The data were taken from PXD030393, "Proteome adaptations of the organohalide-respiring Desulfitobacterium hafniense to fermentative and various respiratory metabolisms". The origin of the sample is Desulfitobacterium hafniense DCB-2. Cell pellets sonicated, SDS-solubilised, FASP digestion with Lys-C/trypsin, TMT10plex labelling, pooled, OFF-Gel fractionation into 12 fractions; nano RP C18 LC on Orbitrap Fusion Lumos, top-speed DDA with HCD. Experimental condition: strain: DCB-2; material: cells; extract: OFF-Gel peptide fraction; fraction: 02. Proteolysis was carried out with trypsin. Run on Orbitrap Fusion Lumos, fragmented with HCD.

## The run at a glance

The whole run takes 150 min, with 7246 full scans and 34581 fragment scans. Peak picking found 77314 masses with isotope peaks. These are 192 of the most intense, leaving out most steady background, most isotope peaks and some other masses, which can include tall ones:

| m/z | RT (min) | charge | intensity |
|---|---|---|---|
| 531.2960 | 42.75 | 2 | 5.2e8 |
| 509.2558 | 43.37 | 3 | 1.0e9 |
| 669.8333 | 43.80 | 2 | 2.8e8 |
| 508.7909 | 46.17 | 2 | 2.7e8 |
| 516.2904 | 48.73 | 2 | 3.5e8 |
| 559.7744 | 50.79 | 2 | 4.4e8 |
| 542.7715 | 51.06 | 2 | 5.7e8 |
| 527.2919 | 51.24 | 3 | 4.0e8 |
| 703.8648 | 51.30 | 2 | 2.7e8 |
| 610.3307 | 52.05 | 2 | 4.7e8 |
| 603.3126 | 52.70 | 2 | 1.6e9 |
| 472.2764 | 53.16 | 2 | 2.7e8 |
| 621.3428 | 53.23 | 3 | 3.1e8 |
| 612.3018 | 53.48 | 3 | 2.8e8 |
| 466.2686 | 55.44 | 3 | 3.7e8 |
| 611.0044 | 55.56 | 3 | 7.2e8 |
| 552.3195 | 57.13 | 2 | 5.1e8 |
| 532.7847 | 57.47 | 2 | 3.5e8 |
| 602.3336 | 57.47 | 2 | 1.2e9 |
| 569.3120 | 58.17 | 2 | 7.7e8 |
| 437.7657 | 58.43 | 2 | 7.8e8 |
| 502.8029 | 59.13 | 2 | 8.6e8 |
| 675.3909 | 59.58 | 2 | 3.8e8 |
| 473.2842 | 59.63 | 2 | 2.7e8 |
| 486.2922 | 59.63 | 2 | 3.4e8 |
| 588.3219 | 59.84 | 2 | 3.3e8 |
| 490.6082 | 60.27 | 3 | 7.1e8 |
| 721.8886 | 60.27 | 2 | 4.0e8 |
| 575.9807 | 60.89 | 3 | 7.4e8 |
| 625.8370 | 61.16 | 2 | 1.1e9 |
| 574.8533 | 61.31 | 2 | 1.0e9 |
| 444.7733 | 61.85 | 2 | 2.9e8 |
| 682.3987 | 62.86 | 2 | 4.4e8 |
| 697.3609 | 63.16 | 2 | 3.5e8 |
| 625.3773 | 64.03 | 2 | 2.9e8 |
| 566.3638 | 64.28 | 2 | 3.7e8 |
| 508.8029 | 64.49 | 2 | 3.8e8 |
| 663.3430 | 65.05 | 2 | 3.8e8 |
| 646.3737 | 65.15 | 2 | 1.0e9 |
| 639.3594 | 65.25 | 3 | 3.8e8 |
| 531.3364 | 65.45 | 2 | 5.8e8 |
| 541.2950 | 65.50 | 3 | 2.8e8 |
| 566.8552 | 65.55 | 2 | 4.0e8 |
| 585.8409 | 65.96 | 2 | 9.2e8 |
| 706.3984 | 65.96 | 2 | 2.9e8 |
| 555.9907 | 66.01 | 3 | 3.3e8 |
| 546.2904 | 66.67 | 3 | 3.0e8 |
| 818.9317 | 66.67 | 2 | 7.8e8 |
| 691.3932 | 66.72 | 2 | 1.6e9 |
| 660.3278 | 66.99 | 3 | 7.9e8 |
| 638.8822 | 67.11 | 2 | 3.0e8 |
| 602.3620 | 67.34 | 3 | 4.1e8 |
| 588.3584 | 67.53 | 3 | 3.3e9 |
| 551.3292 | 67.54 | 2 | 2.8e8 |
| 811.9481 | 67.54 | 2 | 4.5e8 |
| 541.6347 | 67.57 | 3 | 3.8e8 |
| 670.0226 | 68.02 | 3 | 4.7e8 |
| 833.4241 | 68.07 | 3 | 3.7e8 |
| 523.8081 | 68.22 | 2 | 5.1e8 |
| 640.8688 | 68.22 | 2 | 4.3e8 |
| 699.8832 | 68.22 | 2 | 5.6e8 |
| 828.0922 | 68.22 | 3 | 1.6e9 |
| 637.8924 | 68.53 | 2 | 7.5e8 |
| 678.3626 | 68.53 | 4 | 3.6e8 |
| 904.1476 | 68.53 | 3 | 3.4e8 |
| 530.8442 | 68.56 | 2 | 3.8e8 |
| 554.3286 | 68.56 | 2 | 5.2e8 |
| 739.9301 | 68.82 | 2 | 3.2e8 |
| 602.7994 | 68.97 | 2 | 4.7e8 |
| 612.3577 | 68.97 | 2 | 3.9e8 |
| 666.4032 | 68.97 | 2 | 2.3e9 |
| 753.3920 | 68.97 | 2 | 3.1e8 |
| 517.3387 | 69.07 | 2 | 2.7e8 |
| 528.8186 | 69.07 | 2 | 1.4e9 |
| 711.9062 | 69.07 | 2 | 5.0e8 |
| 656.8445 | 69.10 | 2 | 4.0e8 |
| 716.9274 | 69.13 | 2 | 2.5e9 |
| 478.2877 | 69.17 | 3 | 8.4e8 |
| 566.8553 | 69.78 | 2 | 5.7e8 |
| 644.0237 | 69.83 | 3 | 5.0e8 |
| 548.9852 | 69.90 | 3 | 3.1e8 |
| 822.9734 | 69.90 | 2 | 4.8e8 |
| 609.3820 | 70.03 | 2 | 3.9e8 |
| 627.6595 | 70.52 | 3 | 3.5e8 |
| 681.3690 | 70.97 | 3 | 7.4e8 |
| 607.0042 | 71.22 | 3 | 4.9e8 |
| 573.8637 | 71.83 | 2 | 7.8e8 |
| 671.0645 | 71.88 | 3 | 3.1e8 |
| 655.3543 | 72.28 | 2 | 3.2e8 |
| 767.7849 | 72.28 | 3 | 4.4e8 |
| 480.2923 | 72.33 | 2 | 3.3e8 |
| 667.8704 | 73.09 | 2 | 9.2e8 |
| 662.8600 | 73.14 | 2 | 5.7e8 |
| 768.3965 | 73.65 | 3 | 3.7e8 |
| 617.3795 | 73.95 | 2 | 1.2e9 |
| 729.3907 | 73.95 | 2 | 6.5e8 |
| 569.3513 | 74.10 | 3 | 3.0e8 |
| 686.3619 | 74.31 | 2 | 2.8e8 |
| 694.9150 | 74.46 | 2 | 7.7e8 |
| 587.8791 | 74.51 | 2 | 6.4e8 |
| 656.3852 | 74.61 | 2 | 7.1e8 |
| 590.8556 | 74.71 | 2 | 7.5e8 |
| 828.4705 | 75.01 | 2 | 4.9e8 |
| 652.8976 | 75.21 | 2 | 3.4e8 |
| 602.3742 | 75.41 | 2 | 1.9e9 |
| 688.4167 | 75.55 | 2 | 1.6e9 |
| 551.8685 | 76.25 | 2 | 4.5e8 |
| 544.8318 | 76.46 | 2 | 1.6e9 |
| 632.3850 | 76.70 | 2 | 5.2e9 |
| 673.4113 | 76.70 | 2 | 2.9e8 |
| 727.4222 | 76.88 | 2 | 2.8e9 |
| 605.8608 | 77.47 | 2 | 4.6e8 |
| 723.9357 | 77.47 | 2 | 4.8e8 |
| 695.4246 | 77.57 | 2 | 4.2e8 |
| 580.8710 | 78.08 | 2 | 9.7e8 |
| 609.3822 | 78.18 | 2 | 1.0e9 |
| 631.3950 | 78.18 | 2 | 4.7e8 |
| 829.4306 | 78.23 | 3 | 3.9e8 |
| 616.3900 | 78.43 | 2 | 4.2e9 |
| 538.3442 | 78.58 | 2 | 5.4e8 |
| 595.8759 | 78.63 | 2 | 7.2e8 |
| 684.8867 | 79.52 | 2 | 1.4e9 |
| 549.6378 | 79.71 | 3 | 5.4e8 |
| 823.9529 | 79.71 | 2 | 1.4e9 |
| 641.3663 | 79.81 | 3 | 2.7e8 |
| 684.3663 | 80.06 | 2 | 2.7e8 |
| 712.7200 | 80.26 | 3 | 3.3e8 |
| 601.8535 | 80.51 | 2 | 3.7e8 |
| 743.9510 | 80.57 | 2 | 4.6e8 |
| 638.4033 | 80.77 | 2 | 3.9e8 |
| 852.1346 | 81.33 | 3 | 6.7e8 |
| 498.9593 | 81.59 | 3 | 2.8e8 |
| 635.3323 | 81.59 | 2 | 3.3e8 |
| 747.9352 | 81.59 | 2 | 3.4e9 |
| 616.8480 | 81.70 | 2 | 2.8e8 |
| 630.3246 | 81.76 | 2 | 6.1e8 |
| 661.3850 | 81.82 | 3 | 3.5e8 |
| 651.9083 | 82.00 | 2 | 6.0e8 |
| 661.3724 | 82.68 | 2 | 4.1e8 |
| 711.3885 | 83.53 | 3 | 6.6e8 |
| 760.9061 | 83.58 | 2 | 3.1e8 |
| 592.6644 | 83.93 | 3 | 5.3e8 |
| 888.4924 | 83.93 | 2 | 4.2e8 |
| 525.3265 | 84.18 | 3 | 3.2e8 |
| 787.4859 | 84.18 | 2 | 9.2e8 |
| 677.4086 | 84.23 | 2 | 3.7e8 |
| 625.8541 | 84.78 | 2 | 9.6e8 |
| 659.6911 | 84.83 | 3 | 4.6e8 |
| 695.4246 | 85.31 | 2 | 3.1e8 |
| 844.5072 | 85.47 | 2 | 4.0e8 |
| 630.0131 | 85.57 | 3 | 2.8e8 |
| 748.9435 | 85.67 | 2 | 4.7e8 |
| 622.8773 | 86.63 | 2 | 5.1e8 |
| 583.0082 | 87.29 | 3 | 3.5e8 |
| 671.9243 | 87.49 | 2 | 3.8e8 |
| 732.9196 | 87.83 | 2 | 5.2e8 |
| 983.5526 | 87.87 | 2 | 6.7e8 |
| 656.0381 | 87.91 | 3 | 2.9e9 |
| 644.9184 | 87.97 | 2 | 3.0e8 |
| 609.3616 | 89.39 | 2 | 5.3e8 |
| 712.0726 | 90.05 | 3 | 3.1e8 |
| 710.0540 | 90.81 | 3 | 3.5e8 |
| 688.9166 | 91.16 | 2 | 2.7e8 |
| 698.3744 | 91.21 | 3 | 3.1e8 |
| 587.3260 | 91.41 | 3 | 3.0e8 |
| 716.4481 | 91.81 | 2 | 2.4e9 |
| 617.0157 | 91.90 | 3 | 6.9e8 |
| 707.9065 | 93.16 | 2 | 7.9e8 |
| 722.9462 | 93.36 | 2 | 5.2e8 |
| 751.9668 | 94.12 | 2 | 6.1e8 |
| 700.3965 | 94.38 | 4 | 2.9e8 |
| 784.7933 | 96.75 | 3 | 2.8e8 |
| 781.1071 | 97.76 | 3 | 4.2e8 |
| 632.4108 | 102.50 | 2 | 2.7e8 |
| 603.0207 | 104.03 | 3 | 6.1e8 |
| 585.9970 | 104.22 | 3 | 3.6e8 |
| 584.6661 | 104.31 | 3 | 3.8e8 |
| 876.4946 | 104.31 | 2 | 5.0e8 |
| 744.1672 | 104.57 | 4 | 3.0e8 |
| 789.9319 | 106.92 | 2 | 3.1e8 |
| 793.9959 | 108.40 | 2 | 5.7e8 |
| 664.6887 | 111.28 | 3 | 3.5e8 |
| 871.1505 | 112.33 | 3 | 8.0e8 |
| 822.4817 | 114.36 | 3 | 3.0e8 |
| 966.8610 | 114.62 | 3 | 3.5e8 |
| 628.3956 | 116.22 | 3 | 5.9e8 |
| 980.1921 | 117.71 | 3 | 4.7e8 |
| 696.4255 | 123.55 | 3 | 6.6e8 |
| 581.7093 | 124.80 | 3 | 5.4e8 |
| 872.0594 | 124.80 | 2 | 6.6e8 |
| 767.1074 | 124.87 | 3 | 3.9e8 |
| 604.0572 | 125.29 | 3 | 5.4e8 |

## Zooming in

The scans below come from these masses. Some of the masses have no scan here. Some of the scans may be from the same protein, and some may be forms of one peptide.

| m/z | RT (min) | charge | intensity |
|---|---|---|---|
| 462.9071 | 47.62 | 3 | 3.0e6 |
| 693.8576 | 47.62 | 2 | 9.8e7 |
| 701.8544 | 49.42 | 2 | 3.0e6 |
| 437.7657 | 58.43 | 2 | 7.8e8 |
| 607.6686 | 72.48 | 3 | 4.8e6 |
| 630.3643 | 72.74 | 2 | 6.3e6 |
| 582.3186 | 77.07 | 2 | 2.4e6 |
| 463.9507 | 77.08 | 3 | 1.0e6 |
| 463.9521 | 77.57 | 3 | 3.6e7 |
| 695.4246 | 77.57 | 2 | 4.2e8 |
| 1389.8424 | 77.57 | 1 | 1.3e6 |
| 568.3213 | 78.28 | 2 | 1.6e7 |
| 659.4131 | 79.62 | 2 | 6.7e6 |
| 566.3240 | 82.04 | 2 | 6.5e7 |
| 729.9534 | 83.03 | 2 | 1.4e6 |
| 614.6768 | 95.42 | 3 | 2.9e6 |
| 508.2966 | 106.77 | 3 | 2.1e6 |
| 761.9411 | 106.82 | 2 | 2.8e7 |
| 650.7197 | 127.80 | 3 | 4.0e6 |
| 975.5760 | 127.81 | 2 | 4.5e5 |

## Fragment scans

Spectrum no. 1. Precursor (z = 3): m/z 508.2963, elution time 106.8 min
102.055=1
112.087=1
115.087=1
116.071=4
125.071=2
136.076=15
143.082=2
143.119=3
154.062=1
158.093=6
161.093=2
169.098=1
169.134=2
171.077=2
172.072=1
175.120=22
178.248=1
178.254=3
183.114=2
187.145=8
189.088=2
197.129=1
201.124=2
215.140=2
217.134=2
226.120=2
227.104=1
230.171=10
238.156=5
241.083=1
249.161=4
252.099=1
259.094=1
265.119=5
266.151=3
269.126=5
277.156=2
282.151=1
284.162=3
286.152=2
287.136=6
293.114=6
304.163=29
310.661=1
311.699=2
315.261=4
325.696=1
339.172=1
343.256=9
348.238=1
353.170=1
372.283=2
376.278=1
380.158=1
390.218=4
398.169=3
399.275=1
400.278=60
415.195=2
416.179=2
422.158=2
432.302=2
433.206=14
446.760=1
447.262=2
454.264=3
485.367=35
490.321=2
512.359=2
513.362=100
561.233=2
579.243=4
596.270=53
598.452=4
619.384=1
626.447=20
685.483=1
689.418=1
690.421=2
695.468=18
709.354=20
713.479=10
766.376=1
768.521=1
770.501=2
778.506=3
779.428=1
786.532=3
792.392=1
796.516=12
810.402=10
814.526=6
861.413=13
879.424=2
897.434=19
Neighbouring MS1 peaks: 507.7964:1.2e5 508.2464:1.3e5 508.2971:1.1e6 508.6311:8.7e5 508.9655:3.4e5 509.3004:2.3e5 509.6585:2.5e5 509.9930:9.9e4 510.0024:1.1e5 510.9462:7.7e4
Ions assigned:
  175.120 y1 +R
  304.163 y2 +E
  433.206 y3 +E
  596.270 y4 +Y
  709.354 y5 +L
  810.402 y6 +T
  897.434 y7 +S
  343.256 b1 +[TMT6plex]-L
  400.278 b2 +G
  513.362 b3 +I
  626.447 b4 +I
  713.479 b5 +S
  814.526 b6 +T
  158.093 y1-NH3
  286.152 y2-H2O
  287.136 y2-NH3
  415.195 y3-H2O
  416.179 y3-NH3
  579.243 y4-NH3
  792.392 y6-H2O
  879.424 y7-H2O
  695.468 b5-H2O
  796.516 b6-H2O
  315.261 a1
  372.283 a2
  485.367 a3
  598.452 a4
  685.483 a5
  786.532 a6
  161.093 ST-CO internal
  171.077 ST-H2O internal
  183.114 IS-H2O internal
  187.145 TL-CO internal
  189.088 ST internal
  197.129 TL-H2O internal
  201.124 IS internal
  215.140 TL internal
  241.083 EE-H2O internal
  249.161 LY-CO internal
  259.094 EE internal
  265.119 YE-CO internal
  277.156 LY internal
  293.114 YE internal
  422.158 YEE internal
  102.055 imm. E
  112.087 imm. R-NH3
  136.076 imm. Y
  230.171 tag ion
Possible sequences:
* [TMT6plex]-LGIISTLYEER - secure
Source protein: Ribonucleoside-diphosphate reductase (Dhaf_0267, B8G0R6)

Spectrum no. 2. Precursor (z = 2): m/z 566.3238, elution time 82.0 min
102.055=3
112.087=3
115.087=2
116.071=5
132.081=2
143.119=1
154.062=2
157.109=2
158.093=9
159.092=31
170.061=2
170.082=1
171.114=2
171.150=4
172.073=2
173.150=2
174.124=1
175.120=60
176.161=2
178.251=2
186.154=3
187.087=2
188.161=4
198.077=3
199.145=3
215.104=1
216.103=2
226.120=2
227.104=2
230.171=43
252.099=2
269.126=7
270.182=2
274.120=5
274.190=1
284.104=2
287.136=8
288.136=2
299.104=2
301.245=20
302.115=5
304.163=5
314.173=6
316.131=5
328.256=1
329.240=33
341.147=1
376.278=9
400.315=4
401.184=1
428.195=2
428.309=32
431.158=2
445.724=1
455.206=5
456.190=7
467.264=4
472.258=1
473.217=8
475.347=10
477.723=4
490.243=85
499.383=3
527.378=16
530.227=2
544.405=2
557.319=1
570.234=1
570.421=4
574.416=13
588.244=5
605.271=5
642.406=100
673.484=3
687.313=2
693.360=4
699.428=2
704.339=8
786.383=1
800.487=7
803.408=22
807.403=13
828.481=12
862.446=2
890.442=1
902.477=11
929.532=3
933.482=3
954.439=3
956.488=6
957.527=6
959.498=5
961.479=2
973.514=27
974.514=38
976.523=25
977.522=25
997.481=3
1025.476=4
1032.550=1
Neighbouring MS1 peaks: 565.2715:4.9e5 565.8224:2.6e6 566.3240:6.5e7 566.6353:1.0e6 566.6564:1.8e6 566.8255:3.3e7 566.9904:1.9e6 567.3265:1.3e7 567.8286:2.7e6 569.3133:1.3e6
Ions assigned:
  175.120 y1 +R
  304.163 y2 +E
  490.243 y3 +W
  605.271 y4 +D
  704.339 y5 +V
  803.408 y6 +V
  329.240 b1 +[TMT6plex]-V
  428.309 b2 +V
  527.378 b3 +V
  642.406 b4 +D
  828.481 b5 +W
  957.527 b6 +E
  157.109 y1-H2O
  158.093 y1-NH3
  287.136 y2-NH3
  473.217 y3-NH3
  588.244 y4-NH3
  687.313 y5-NH3
  786.383 y6-NH3
  301.245 a1
  400.315 a2
  499.383 a3
  800.487 a5
  929.532 a6
  557.319 precursor-H2O 2+
  171.150 VV-CO internal
  199.145 VV internal
  215.104 VD internal
  274.120 DW-CO internal
  288.136 WE-CO internal
  302.115 DW internal
  314.173 VVD internal
  316.131 WE internal
  401.184 VDW internal
  431.158 DWE internal
  530.227 VDWE internal
  102.055 imm. E
  112.087 imm. R-NH3
  159.092 imm. W
  230.171 tag ion
Possible sequences:
* [TMT6plex]-VVVDWER - secure
Source protein: Ribonucleoside-diphosphate reductase (Dhaf_0267, B8G0R6)

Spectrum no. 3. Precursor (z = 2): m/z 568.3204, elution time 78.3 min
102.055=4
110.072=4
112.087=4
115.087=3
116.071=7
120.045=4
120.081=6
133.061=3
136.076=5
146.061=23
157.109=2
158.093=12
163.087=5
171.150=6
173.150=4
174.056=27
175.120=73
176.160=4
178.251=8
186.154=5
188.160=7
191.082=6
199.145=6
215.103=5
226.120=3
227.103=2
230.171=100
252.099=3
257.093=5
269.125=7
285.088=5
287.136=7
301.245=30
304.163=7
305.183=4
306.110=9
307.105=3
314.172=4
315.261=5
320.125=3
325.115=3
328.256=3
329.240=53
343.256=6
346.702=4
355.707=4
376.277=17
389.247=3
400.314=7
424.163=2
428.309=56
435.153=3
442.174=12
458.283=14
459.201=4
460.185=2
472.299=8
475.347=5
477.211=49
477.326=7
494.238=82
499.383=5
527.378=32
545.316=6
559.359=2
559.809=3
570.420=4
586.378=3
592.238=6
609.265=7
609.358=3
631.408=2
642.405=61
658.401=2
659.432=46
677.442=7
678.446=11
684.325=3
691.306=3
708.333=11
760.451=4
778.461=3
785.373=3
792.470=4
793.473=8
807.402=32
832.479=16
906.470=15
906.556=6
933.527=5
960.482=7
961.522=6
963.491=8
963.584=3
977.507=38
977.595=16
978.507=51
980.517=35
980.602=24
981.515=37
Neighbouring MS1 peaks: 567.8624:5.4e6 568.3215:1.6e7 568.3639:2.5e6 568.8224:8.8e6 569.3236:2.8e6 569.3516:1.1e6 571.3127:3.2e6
Compared with scan 2, the neutral mass is about 3.99 Da heavier. Recurring here: that scan's b1, b2, b3, b4, y1 and y2. Shifted by that mass: that scan's b5 to 832.479, b6 to 961.522, y3 to 494.238, y4 to 609.265, y5 to 708.333.
Ions assigned:
  175.120 y1 +R
  304.163 y2 +E
  494.238 y3 +W[Trp->Kynurenin]
  609.265 y4 +D
  708.333 y5 +V
  807.402 y6 +V
  329.240 b1 +[TMT6plex]-V
  428.309 b2 +V
  527.378 b3 +V
  642.405 b4 +D
  832.479 b5 +W[Trp->Kynurenin]
  961.522 b6 +E
  157.109 y1-H2O
  158.093 y1-NH3
  287.136 y2-NH3
  477.211 y3-NH3
  592.238 y4-NH3
  691.306 y5-NH3
  301.245 a1
  400.314 a2
  499.383 a3
  933.527 a6
  559.809 precursor-NH3 2+
  171.150 VV-CO internal
  199.145 VV internal
  215.103 VD internal
  306.110 DW[Trp->Kynurenin] internal
  314.172 VVD internal
  320.125 W[Trp->Kynurenin]E internal
  435.153 DW[Trp->Kynurenin]E internal
  102.055 imm. E
  112.087 imm. R-NH3
  230.171 tag ion
Possible sequences:
* [TMT6plex]-VVVDW[Trp->Kynurenin]ER - probable
Source protein: Ribonucleoside-diphosphate reductase (Dhaf_0267, B8G0R6)

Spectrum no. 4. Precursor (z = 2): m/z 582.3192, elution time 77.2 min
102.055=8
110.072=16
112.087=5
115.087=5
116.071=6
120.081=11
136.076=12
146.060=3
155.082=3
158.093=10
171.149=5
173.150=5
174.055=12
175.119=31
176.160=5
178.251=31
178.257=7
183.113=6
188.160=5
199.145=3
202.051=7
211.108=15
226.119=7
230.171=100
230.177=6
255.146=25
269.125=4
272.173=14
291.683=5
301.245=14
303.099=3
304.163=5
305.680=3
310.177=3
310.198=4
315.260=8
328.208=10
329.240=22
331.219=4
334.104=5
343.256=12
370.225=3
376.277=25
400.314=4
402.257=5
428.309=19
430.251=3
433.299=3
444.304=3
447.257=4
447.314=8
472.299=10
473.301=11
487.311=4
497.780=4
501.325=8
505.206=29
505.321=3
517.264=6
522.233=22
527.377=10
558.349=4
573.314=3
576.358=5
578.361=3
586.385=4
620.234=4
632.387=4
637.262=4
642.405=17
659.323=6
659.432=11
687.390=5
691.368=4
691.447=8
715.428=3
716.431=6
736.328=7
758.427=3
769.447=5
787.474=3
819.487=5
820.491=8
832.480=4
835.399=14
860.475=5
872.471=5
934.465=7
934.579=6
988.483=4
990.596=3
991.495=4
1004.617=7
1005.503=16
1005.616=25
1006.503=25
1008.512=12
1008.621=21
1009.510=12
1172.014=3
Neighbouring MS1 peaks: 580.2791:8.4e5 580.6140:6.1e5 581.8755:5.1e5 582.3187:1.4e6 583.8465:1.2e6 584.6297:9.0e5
Compared with scan 2, this peptide measures about 31.99 Da heavier. Recurring here: scan 2's b1, b2, b3, b4, y1 and y2. Shifted by that mass: that scan's b5 to 860.475, y3 to 522.233, y4 to 637.262, y5 to 736.328, y6 to 835.399.
Ions assigned:
  175.119 y1 +R
  304.163 y2 +E
  522.233 y3 +W[Dioxidation]
  637.262 y4 +D
  736.328 y5 +V
  835.399 y6 +V
  329.240 b1 +[TMT6plex]-V
  428.309 b2 +V
  527.377 b3 +V
  642.405 b4 +D
  860.475 b5 +W[Dioxidation]
  158.093 y1-NH3
  505.206 y3-NH3
  620.234 y4-NH3
  301.245 a1
  400.314 a2
  832.480 a5
  573.314 precursor-H2O 2+
  102.055 imm. E
  112.087 imm. R-NH3
  230.171 tag ion
Possible sequences:
* [TMT6plex]-VVVDW[Dioxidation]ER - probable
Source protein: Ribonucleoside-diphosphate reductase (Dhaf_0267, B8G0R6)

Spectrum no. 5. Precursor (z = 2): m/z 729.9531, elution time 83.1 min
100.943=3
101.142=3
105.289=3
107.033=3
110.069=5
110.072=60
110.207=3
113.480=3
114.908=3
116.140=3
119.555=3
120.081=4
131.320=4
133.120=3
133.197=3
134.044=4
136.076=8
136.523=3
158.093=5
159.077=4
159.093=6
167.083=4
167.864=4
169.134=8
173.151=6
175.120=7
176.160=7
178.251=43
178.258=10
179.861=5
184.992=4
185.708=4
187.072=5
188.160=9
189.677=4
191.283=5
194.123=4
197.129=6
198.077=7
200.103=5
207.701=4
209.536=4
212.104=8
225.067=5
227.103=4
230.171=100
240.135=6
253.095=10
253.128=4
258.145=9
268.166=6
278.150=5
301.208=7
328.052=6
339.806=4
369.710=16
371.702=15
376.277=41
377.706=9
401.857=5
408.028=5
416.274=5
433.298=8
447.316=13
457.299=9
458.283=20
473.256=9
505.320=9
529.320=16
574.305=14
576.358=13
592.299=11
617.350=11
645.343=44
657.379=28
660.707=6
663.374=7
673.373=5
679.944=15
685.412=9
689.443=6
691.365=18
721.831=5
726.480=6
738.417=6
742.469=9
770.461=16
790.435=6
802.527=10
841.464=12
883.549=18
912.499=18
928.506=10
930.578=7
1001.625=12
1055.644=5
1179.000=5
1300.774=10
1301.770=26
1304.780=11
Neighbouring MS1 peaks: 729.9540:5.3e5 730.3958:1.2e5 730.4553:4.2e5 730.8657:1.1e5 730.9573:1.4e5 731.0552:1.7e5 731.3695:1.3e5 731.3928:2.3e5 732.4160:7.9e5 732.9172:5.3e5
Ions assigned:
  376.277 y1 +K[TMT6plex]
  505.320 y2 +E
  576.358 y3 +A
  689.443 y4 +L
  802.527 y5 +L
  930.578 y6 +Q
  1001.625 y7 +A
  458.283 b1 +[TMT6plex]-K[Succinyl]
  529.320 b2 +A
  657.379 b3 +Q
  770.461 b4 +L
  883.549 b5 +L
  742.469 a4
  230.171 tag ion
Possible sequences:
* [TMT6plex]-K[Succinyl]AQLLAEK[TMT6plex] - probable
Source protein: Ribonucleoside-diphosphate reductase (Dhaf_0267, B8G0R6)

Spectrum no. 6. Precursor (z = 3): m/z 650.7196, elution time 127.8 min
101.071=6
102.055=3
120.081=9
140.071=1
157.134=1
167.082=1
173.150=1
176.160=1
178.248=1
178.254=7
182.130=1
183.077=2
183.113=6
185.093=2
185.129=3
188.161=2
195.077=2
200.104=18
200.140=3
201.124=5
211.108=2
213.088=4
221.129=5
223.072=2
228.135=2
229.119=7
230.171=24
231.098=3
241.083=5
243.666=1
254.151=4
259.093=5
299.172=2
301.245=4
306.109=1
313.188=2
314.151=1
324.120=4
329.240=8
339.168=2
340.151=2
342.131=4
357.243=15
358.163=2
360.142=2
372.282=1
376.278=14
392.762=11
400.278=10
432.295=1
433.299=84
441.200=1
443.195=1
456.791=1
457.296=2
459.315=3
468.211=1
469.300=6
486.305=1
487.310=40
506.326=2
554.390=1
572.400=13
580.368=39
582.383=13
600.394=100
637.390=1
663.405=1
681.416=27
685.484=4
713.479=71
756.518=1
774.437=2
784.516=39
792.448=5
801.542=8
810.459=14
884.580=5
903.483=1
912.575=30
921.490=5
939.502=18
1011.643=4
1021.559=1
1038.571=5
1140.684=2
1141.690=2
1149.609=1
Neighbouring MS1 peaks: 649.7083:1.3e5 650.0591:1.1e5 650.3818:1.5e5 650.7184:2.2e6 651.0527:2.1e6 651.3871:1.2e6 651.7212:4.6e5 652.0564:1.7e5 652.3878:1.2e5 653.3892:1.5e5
Ions assigned:
  376.278 y1 +K[TMT6plex]
  433.299 y2 +G
  580.368 y3 +F
  681.416 y4 +T
  810.459 y5 +E
  939.502 y6 +E
  1038.571 y7 +V
  329.240 b1 +[TMT6plex]-V
  400.278 b2 +A
  487.310 b3 +S
  600.394 b4 +I
  713.479 b5 +I
  784.516 b6 +A
  912.575 b7 +Q
  1011.643 b8 +V
  1140.684 b9 +E
  663.405 y4-H2O
  792.448 y5-H2O
  921.490 y6-H2O
  1149.609 y8-NH3
  469.300 b3-H2O
  582.383 b4-H2O
  301.245 a1
  372.282 a2
  459.315 a3
  572.400 a4
  685.484 a5
  756.518 a6
  884.580 a7
  157.134 IA-CO internal
  183.113 SI-H2O internal
  185.129 IA internal
  200.104 AQ internal
  200.140 QV-CO internal
  201.124 SI internal
  211.108 VE-H2O internal
  213.088 ET-H2O internal
  228.135 QV internal
  229.119 VE internal
  231.098 ET internal
  241.083 EE-H2O internal
  259.093 EE internal
  299.172 AQV internal
  313.188 IAQ internal
  340.151 VEE-H2O internal
  342.131 EET-H2O internal
  358.163 VEE internal
  360.142 EET internal
  101.071 imm. Q
  102.055 imm. E
  120.081 imm. F
  230.171 tag ion
  1141.690 b9 isotope
Possible sequences:
* [TMT6plex]-VASIIAQVEETFGK[TMT6plex] - secure
Source protein: Ribonucleoside-diphosphate reductase (Dhaf_0267, B8G0R6)

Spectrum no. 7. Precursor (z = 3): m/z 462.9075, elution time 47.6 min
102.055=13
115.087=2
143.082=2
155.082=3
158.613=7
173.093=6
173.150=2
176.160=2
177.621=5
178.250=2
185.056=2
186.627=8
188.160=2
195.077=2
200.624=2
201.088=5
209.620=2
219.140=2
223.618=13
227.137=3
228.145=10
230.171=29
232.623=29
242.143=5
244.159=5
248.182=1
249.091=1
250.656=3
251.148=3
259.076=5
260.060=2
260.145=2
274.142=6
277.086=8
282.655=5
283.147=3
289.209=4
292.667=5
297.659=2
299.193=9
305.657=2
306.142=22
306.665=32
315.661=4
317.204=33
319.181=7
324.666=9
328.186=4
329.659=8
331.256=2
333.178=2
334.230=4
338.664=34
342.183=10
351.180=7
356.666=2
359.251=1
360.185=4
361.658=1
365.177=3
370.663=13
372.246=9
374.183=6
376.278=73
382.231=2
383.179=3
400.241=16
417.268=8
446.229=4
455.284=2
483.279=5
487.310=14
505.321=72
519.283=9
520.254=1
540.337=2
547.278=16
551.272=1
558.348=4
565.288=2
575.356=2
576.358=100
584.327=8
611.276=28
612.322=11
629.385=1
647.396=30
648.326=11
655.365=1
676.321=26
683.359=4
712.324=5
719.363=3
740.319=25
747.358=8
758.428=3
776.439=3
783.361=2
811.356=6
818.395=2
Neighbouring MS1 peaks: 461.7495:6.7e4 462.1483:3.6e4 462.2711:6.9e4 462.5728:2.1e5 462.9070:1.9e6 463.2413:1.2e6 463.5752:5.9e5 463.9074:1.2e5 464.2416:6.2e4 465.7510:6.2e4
Ions assigned:
  376.278 y1 +K[TMT6plex]
  505.321 y2 +E
  576.358 y3 +A
  647.396 y4 +A
  776.439 y5 +E
  317.204 b1 +[TMT6plex]-S
  611.276 b3 +M[Oxidation]M[Oxidation]
  740.319 b4 +E
  811.356 b5 +A
  359.251 y1-NH3
  487.310 y2-H2O
  244.159 y2-H2O 2+
  558.348 y3-H2O
  629.385 y4-H2O
  758.428 y5-H2O
  400.241 b2-CH4SO
  446.229 b2-H2O
  547.278 b3-CH4SO
  676.321 b4-CH4SO
  747.358 b5-CH4SO
  818.395 b6-CH4SO
  289.209 a1
  712.324 a4
  783.361 a5
  115.087 AA-CO internal
  143.082 AA internal
  173.093 EA-CO internal
  201.088 EA internal
  249.091 M[Oxidation]E-CO internal
  259.076 M[Oxidation]E-H2O internal
  277.086 M[Oxidation]E internal
  102.055 imm. E
  230.171 tag ion
Possible sequences:
* [TMT6plex]-SM[Oxidation]M[Oxidation]EAAEK[TMT6plex] - secure
Source protein: Ribonucleoside-diphosphate reductase (Dhaf_0267, B8G0R6)

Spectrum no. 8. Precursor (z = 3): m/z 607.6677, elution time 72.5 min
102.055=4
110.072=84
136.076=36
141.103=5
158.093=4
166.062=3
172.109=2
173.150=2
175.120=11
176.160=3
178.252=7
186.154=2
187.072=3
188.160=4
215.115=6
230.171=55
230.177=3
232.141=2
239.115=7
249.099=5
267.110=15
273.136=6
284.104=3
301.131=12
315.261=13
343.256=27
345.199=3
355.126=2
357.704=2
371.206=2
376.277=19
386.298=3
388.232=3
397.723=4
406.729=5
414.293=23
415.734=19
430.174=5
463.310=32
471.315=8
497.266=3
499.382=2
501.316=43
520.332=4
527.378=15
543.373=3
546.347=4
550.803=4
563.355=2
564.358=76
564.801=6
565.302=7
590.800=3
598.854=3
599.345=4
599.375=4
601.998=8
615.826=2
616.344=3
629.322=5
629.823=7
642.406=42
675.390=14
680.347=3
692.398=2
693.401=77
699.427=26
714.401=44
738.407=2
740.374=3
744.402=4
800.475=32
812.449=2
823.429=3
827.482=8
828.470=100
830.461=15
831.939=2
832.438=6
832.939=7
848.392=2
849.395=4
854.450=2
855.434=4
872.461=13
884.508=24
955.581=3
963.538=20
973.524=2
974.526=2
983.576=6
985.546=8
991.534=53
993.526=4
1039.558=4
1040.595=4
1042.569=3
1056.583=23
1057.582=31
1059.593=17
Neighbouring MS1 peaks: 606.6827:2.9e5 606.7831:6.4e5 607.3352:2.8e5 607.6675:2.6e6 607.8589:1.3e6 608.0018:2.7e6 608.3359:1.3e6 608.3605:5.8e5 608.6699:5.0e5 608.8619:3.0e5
Ions assigned:
  376.277 y1 +K[TMT6plex]
  463.310 y2 +S
  564.358 y3 +T
  693.401 y4 +E
  830.461 y5 +H
  415.734 y5 2+
  993.526 y6 +Y
  497.266 y6 2+
  343.256 b1 +[TMT6plex]-L
  414.293 b2 +A
  527.378 b3 +L
  642.406 b4 +N[Deamidated]
  699.427 b5 +G
  828.470 b6 +E
  991.534 b7 +Y
  564.801 b8 2+ +H
  629.322 b9 2+ +E
  546.347 y3-H2O
  675.390 y4-H2O
  812.449 y5-H2O
  406.729 y5-H2O 2+
  973.524 b7-H2O
  315.261 a1
  386.298 a2
  499.382 a3
  800.475 a6
  963.538 a7
  601.998 precursor-NH3 3+
  187.072 GE internal
  239.115 HE-CO internal
  249.099 HE-H2O internal
  267.110 HE internal
  273.136 YH-CO internal
  301.131 YH internal
  430.174 EYH internal
  102.055 imm. E
  110.072 imm. H
  136.076 imm. Y
  230.171 tag ion
  565.302 b8 2+ isotope
  629.823 b9 2+ isotope
  974.526 b7-H2O isotope
Possible sequences:
* [TMT6plex]-LALN[Deamidated]GEYHETSK[TMT6plex] - secure
Source protein: Ribonucleoside-diphosphate reductase (Dhaf_0267, B8G0R6)

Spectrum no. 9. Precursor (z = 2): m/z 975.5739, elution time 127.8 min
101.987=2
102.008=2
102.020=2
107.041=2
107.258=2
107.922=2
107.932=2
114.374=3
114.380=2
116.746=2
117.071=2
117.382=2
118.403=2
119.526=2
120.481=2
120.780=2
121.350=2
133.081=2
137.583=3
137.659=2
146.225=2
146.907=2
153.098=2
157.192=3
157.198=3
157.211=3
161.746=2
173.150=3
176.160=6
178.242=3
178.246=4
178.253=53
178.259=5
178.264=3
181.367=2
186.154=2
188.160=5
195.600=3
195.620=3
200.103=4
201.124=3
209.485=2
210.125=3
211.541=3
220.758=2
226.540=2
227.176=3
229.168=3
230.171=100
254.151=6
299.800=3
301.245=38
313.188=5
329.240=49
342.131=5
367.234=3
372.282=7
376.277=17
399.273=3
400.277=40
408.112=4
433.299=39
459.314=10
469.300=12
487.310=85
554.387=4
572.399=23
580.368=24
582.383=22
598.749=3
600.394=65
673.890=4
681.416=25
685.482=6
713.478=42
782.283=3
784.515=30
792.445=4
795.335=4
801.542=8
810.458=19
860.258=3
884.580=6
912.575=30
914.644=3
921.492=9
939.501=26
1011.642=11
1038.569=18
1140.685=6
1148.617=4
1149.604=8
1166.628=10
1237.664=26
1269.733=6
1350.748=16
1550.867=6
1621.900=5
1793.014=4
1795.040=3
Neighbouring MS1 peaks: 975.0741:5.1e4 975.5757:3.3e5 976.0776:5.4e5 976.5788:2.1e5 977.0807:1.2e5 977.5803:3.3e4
The same neutral mass as scan 6, in a different charge state and at about the same time. The peaks in common include that scan's b9, y1, y2, y3, y4, y5, y6 and y7.
Ions assigned:
  376.277 y1 +K[TMT6plex]
  433.299 y2 +G
  580.368 y3 +F
  681.416 y4 +T
  810.458 y5 +E
  939.501 y6 +E
  1038.569 y7 +V
  1166.628 y8 +Q
  1237.664 y9 +A
  1350.748 y10 +I
  1550.867 y12 +SI
  1621.900 y13 +A
  329.240 b1 +[TMT6plex]-V
  400.277 b2 +A
  487.310 b3 +S
  600.394 b4 +I
  713.478 b5 +I
  784.515 b6 +A
  912.575 b7 +Q
  1011.642 b8 +V
  1140.685 b9 +E
  1269.733 b10 +E
  792.445 y5-H2O
  921.492 y6-H2O
  1148.617 y8-H2O
  1149.604 y8-NH3
  469.300 b3-H2O
  582.383 b4-H2O
  301.245 a1
  372.282 a2
  459.314 a3
  572.399 a4
  685.482 a5
  884.580 a7
  200.103 AQ internal
  201.124 SI internal
  227.176 II internal
  313.188 IAQ internal
  230.171 tag ion
Possible sequences:
* [TMT6plex]-VASIIAQVEETFGK[TMT6plex] - secure
Source protein: Ribonucleoside-diphosphate reductase (Dhaf_0267, B8G0R6)

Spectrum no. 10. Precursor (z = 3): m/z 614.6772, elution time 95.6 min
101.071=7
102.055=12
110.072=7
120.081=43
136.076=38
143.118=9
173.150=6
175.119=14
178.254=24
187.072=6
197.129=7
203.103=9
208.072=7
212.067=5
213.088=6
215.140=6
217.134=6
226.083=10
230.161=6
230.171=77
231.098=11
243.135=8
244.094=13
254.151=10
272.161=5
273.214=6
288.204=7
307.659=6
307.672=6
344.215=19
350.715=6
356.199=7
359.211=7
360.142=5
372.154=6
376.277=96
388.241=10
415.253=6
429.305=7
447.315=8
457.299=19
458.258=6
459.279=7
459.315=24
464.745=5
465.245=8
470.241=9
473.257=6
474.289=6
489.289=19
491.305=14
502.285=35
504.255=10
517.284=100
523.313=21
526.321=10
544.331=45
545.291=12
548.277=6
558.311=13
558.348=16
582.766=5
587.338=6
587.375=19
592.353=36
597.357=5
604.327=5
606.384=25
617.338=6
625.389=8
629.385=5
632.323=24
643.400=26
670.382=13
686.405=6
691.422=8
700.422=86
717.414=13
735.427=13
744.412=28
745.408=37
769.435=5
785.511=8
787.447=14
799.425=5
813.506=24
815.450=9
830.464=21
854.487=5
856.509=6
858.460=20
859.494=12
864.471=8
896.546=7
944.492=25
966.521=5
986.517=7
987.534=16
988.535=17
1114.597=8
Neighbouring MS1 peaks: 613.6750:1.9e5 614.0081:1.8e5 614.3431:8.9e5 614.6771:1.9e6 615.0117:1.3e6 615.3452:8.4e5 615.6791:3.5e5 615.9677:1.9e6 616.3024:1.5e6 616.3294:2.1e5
Ions assigned:
  376.277 y1 +K[TMT6plex]
  523.313 y2 +M[Oxidation]
  670.382 y3 +F
  799.425 y4 +E
  344.215 b1 +[TMT6plex]-N
  457.299 b2 +I
  544.331 b3 +S
  643.400 b4 +V
  700.422 b5 +G
  813.506 b6 +I
  459.315 y2-CH4SO
  606.384 y3-CH4SO
  735.427 y4-CH4SO
  864.471 y5-CH4SO
  526.321 b3-H2O
  625.389 b4-H2O
  896.546 b7-H2O
  429.305 a2
  785.511 a6
  254.151 GIT-H2O internal
  272.161 GIT internal
  360.142 TEE internal
  102.055 imm. E
  120.081 imm. F
  230.171 tag ion
Possible sequences:
* [TMT6plex]-NISVGITEEFM[Oxidation]K[TMT6plex] - secure
Source protein: Ribonucleoside-diphosphate reductase (Dhaf_0267, B8G0R6)

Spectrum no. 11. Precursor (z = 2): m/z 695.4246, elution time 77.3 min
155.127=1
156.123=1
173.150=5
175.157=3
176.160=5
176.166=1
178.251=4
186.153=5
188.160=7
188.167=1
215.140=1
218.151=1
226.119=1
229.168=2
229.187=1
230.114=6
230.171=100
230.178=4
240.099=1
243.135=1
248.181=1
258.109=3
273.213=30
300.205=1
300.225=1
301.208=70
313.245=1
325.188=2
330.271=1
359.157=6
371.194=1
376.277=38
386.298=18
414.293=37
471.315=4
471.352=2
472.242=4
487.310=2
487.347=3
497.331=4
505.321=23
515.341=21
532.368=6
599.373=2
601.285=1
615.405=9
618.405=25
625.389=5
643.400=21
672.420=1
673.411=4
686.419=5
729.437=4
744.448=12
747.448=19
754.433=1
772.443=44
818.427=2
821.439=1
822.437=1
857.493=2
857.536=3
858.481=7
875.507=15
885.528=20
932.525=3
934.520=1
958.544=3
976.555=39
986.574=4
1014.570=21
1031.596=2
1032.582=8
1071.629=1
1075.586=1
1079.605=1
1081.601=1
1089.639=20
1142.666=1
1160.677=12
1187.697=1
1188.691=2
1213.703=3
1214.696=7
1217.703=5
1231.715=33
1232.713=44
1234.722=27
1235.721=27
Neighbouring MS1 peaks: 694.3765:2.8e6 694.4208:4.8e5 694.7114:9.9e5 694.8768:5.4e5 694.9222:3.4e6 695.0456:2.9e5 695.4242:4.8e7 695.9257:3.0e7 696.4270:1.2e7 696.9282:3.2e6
Ions assigned:
  376.277 y1 +K[TMT6plex]
  505.321 y2 +E
  618.405 y3 +L
  747.448 y4 +E
  875.507 y5 +Q
  976.555 y6 +T
  1089.639 y7 +I
  301.208 b1 +[TMT6plex]-A
  414.293 b2 +I
  515.341 b3 +T
  643.400 b4 +Q
  772.443 b5 +E
  885.528 b6 +L
  1014.570 b7 +E
  487.310 y2-H2O
  729.437 y4-H2O
  857.493 y5-H2O
  858.481 y5-NH3
  958.544 y6-H2O
  1071.629 y7-H2O
  497.331 b3-H2O
  625.389 b4-H2O
  754.433 b5-H2O
  273.213 a1
  386.298 a2
  487.347 a3
  615.405 a4
  744.448 a5
  857.536 a6
  986.574 a7
  686.419 precursor-H2O 2+
  215.140 IT internal
  230.114 TQ internal
  240.099 QE-H2O internal
  243.135 EL internal
  258.109 QE internal
  359.157 TQE internal
  371.194 QEL internal
  472.242 ITQE internal
  230.171 tag ion
Possible sequences:
* [TMT6plex]-AITQELEK[TMT6plex] - secure
Source protein: Ribonucleoside-diphosphate reductase (Dhaf_0267, B8G0R6)

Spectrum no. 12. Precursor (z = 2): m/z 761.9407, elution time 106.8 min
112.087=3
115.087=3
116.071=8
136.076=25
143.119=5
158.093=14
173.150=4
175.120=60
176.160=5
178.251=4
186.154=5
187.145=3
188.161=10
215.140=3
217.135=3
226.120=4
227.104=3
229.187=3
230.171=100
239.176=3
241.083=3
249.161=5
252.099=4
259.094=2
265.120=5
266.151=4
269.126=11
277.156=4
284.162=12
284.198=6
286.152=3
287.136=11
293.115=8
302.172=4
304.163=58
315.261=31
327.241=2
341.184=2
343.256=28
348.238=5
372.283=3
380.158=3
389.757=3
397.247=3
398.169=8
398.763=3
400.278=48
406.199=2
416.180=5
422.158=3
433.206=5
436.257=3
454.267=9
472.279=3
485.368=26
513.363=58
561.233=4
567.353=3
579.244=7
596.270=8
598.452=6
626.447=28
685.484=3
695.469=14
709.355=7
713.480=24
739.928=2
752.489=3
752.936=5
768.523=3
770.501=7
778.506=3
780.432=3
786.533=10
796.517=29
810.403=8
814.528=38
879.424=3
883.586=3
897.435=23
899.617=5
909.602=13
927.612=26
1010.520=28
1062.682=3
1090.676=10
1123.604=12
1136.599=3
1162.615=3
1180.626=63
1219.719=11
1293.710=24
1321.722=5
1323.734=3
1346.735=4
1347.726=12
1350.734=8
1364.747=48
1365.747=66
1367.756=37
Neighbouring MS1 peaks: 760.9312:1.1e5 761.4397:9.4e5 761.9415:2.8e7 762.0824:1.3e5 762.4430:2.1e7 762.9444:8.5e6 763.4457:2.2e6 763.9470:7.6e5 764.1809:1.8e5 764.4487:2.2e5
The same neutral mass as scan 1, in a different charge state and at about the same time. Recurring here: scan 1's b6, y1, y2, y3, y4, y5, y6 and y7.
Ions assigned:
  175.120 y1 +R
  304.163 y2 +E
  433.206 y3 +E
  596.270 y4 +Y
  709.355 y5 +L
  810.403 y6 +T
  897.435 y7 +S
  1010.520 y8 +I
  1123.604 y9 +I
  1180.626 y10 +G
  343.256 b1 +[TMT6plex]-L
  400.278 b2 +G
  513.363 b3 +I
  626.447 b4 +I
  713.480 b5 +S
  814.528 b6 +T
  927.612 b7 +L
  1090.676 b8 +Y
  1219.719 b9 +E
  158.093 y1-NH3
  286.152 y2-H2O
  287.136 y2-NH3
  416.180 y3-NH3
  579.244 y4-NH3
  879.424 y7-H2O
  1162.615 y10-H2O
  695.469 b5-H2O
  796.517 b6-H2O
  909.602 b7-H2O
  315.261 a1
  372.283 a2
  485.368 a3
  598.452 a4
  685.484 a5
  786.533 a6
  899.617 a7
  1062.682 a8
  752.936 precursor-H2O 2+
  187.145 TL-CO internal
  215.140 TL internal
  241.083 EE-H2O internal
  249.161 LY-CO internal
  259.094 EE internal
  265.120 YE-CO internal
  277.156 LY internal
  284.162 IST-H2O internal
  284.198 GII internal
  293.115 YE internal
  302.172 IST internal
  406.199 LYE internal
  422.158 YEE internal
  112.087 imm. R-NH3
  136.076 imm. Y
  230.171 tag ion
Possible sequences:
* [TMT6plex]-LGIISTLYEER - secure
Source protein: Ribonucleoside-diphosphate reductase (Dhaf_0267, B8G0R6)

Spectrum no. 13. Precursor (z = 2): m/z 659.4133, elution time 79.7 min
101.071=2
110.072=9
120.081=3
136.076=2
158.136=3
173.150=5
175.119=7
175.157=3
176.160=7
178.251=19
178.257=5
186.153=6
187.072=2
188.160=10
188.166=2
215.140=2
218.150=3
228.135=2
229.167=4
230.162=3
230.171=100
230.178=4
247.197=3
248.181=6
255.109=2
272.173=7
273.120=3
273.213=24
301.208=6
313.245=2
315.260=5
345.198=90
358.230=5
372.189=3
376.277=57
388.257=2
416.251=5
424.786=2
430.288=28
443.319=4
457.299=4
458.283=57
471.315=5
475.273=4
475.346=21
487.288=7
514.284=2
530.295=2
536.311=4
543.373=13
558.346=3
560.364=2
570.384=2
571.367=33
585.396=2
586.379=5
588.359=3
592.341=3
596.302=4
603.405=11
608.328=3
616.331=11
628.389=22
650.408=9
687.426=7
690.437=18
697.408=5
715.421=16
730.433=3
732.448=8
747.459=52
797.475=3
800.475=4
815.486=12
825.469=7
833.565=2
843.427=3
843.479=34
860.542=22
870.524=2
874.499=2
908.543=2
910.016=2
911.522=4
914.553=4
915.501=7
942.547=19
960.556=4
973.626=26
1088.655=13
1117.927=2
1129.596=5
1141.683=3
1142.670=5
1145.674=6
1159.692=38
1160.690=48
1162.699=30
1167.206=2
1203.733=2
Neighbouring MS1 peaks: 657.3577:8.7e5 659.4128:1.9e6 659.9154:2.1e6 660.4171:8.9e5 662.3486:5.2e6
Ions assigned:
  376.277 y1 +K[TMT6plex]
  475.346 y2 +V
  603.405 y3 +Q
  690.437 y4 +S
  747.459 y5 +G
  860.542 y6 +L
  973.626 y7 +L
  345.198 b1 +[TMT6plex]-D
  458.283 b2 +L
  571.367 b3 +L
  628.389 b4 +G
  715.421 b5 +S
  843.479 b6 +Q
  942.547 b7 +V
  585.396 y3-H2O
  586.379 y3-NH3
  730.433 y5-NH3
  697.408 b5-H2O
  825.469 b6-H2O
  430.288 a2
  543.373 a3
  687.426 a5
  815.486 a6
  914.553 a7
  650.408 precursor-H2O 2+
  228.135 QV internal
  255.109 GSQ-H2O internal
  273.120 GSQ internal
  372.189 GSQV internal
  101.071 imm. Q
  230.171 tag ion
Possible sequences:
* [TMT6plex]-DLLGSQVK[TMT6plex] - secure
Source protein: Ribonucleoside-diphosphate reductase (Dhaf_0267, B8G0R6)

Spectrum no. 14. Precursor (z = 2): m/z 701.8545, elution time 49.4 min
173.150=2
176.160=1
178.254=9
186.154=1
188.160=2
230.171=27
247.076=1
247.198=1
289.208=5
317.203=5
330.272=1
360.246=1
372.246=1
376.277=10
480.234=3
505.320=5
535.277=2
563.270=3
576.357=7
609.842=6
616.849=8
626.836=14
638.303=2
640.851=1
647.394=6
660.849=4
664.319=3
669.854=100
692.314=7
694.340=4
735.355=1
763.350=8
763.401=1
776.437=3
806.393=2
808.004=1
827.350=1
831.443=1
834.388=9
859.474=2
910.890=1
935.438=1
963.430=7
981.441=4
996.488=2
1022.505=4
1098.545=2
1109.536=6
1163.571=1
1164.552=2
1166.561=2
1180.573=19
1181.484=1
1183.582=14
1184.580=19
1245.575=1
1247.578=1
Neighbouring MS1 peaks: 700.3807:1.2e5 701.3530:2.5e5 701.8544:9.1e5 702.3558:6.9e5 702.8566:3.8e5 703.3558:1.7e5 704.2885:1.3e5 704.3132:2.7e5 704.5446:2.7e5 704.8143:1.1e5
Ions assigned:
  376.277 y1 +K[TMT6plex]
  505.320 y2 +E
  576.357 y3 +A
  647.394 y4 +A
  776.437 y5 +E
  317.203 b1 +[TMT6plex]-S
  480.234 b2 +M[Dioxidation]
  827.350 b5 +M[Oxidation]EA
  859.474 y6-CH4SO
  1022.505 y7-CH4SO
  563.270 b3-CH4SO
  692.314 b4-CH4SO
  763.350 b5-CH4SO
  834.388 b6-CH4SO
  963.430 b7-CH4SO
  289.208 a1
  669.854 precursor-CH4SO 2+
  230.171 tag ion
Possible sequences:
* [TMT6plex]-SM[Dioxidation]M[Oxidation]EAAEK[TMT6plex] - uncertain
Source protein: Ribonucleoside-diphosphate reductase (Dhaf_0267, B8G0R6), if the peptide is right

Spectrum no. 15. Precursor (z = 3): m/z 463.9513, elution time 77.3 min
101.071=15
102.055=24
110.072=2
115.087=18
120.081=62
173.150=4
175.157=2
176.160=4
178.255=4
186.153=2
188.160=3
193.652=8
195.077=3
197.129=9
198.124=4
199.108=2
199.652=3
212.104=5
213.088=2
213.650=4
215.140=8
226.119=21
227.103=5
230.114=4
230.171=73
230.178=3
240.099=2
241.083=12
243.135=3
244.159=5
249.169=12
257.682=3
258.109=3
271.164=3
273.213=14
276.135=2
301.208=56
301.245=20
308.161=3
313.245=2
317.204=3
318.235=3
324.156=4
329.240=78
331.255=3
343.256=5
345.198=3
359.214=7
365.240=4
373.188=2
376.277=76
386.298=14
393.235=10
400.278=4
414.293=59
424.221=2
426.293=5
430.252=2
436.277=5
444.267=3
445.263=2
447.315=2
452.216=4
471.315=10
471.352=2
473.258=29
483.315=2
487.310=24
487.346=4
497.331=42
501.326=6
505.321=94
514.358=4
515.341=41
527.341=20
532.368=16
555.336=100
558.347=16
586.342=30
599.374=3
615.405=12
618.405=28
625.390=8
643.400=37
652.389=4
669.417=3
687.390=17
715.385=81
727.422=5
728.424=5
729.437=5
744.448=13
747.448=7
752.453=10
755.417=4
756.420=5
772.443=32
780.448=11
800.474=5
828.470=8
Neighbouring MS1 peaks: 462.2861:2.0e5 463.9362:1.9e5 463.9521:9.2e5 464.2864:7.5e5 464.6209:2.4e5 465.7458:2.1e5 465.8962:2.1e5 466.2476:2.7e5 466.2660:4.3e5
Same neutral mass as scan 11, in a different charge state and at about the same time. Recurring here: that scan's b2, b3, b4, b5, y1, y2, y3 and y4.
Ions assigned:
  376.277 y1 +K[TMT6plex]
  505.321 y2 +E
  618.405 y3 +L
  747.448 y4 +E
  301.208 b1 +[TMT6plex]-A
  414.293 b2 +I
  515.341 b3 +T
  643.400 b4 +Q
  772.443 b5 +E
  487.310 y2-H2O
  244.159 y2-H2O 2+
  729.437 y4-H2O
  497.331 b3-H2O
  625.390 b4-H2O
  755.417 b5-NH3
  273.213 a1
  386.298 a2
  487.346 a3
  615.405 a4
  744.448 a5
  101.071 imm. Q
  102.055 imm. E
  230.171 tag ion
Possible sequences:
* [TMT6plex]-AITQELEK[TMT6plex] - secure
Source protein: Ribonucleoside-diphosphate reductase (Dhaf_0267, B8G0R6)

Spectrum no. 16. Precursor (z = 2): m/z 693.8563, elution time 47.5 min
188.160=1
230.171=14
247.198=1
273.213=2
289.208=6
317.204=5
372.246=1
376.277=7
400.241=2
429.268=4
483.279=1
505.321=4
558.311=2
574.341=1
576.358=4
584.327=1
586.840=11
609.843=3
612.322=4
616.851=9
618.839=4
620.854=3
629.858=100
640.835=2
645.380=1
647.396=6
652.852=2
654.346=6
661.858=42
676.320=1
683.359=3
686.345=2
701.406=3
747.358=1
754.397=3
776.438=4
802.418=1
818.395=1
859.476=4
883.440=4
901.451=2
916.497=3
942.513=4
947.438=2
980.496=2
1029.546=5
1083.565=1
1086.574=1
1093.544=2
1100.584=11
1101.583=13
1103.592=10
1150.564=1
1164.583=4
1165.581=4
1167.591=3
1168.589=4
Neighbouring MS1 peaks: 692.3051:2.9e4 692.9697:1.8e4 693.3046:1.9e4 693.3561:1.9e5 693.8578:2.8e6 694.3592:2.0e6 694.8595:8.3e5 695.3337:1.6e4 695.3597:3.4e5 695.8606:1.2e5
The same neutral mass as scan 7, in a different charge state and at about the same time. Shared peaks include scan 7's b1, y1, y2, y3, y4 and y5.
Ions assigned:
  376.277 y1 +K[TMT6plex]
  505.321 y2 +E
  576.358 y3 +A
  647.396 y4 +A
  776.438 y5 +E
  317.204 b1 +[TMT6plex]-S
  859.476 y6-CH4SO
  400.241 b2-CH4SO
  676.320 b4-CH4SO
  747.358 b5-CH4SO
  818.395 b6-CH4SO
  947.438 b7-CH4SO
  289.208 a1
  661.858 precursor-CH4SO 2+
  230.171 tag ion
Possible sequences:
* [TMT6plex]-SM[Oxidation]M[Oxidation]EAAEK[TMT6plex] - probable
Source protein: Ribonucleoside-diphosphate reductase (Dhaf_0267, B8G0R6)

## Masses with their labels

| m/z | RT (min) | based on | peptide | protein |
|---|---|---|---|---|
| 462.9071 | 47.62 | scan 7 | [TMT6plex]-SM[Oxidation]M[Oxidation]EAAEK[TMT6plex] | Ribonucleoside-diphosphate reductase (B8G0R6) |
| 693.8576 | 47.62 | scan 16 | [TMT6plex]-SM[Oxidation]M[Oxidation]EAAEK[TMT6plex] | Ribonucleoside-diphosphate reductase (B8G0R6) |
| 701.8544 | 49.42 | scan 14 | [TMT6plex]-SM[Dioxidation]M[Oxidation]EAAEK[TMT6plex] (only a guess) | Ribonucleoside-diphosphate reductase (B8G0R6), if the peptide is right |
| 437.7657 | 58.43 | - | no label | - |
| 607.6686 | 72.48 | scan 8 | [TMT6plex]-LALN[Deamidated]GEYHETSK[TMT6plex] | Ribonucleoside-diphosphate reductase (B8G0R6) |
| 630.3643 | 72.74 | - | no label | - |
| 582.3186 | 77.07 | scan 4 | [TMT6plex]-VVVDW[Dioxidation]ER | Ribonucleoside-diphosphate reductase (B8G0R6) |
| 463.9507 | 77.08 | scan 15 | [TMT6plex]-AITQELEK[TMT6plex] | Ribonucleoside-diphosphate reductase (B8G0R6) |
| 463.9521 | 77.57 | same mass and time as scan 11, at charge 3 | [TMT6plex]-AITQELEK[TMT6plex] | Ribonucleoside-diphosphate reductase (B8G0R6) |
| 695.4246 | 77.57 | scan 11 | [TMT6plex]-AITQELEK[TMT6plex] | Ribonucleoside-diphosphate reductase (B8G0R6) |
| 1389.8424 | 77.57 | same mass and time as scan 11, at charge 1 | [TMT6plex]-AITQELEK[TMT6plex] | Ribonucleoside-diphosphate reductase (B8G0R6) |
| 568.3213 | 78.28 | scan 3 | [TMT6plex]-VVVDW[Trp->Kynurenin]ER | Ribonucleoside-diphosphate reductase (B8G0R6) |
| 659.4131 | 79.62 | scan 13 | [TMT6plex]-DLLGSQVK[TMT6plex] | Ribonucleoside-diphosphate reductase (B8G0R6) |
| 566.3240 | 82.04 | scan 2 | [TMT6plex]-VVVDWER | Ribonucleoside-diphosphate reductase (B8G0R6) |
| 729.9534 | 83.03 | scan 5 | [TMT6plex]-K[Succinyl]AQLLAEK[TMT6plex] | Ribonucleoside-diphosphate reductase (B8G0R6) |
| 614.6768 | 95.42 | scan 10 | [TMT6plex]-NISVGITEEFM[Oxidation]K[TMT6plex] | Ribonucleoside-diphosphate reductase (B8G0R6) |
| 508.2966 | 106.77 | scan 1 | [TMT6plex]-LGIISTLYEER | Ribonucleoside-diphosphate reductase (B8G0R6) |
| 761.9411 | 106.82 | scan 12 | [TMT6plex]-LGIISTLYEER | Ribonucleoside-diphosphate reductase (B8G0R6) |
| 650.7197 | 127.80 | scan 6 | [TMT6plex]-VASIIAQVEETFGK[TMT6plex] | Ribonucleoside-diphosphate reductase (B8G0R6) |
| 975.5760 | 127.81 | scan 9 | [TMT6plex]-VASIIAQVEETFGK[TMT6plex] | Ribonucleoside-diphosphate reductase (B8G0R6) |

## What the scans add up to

- Scans 1, 2, 3, 4, 5, 6, 7, 8, 9, 10, 11, 12, 13, 15 and 16: 9 peptides of Ribonucleoside-diphosphate reductase (Dhaf_0267, B8G0R6). These scans cover residues 47-60, 206-217, 302-321, 427-434, 480-487, 537-547, 594-601 and 679-685 of its 1153 residues. Scan 14 may belong here too.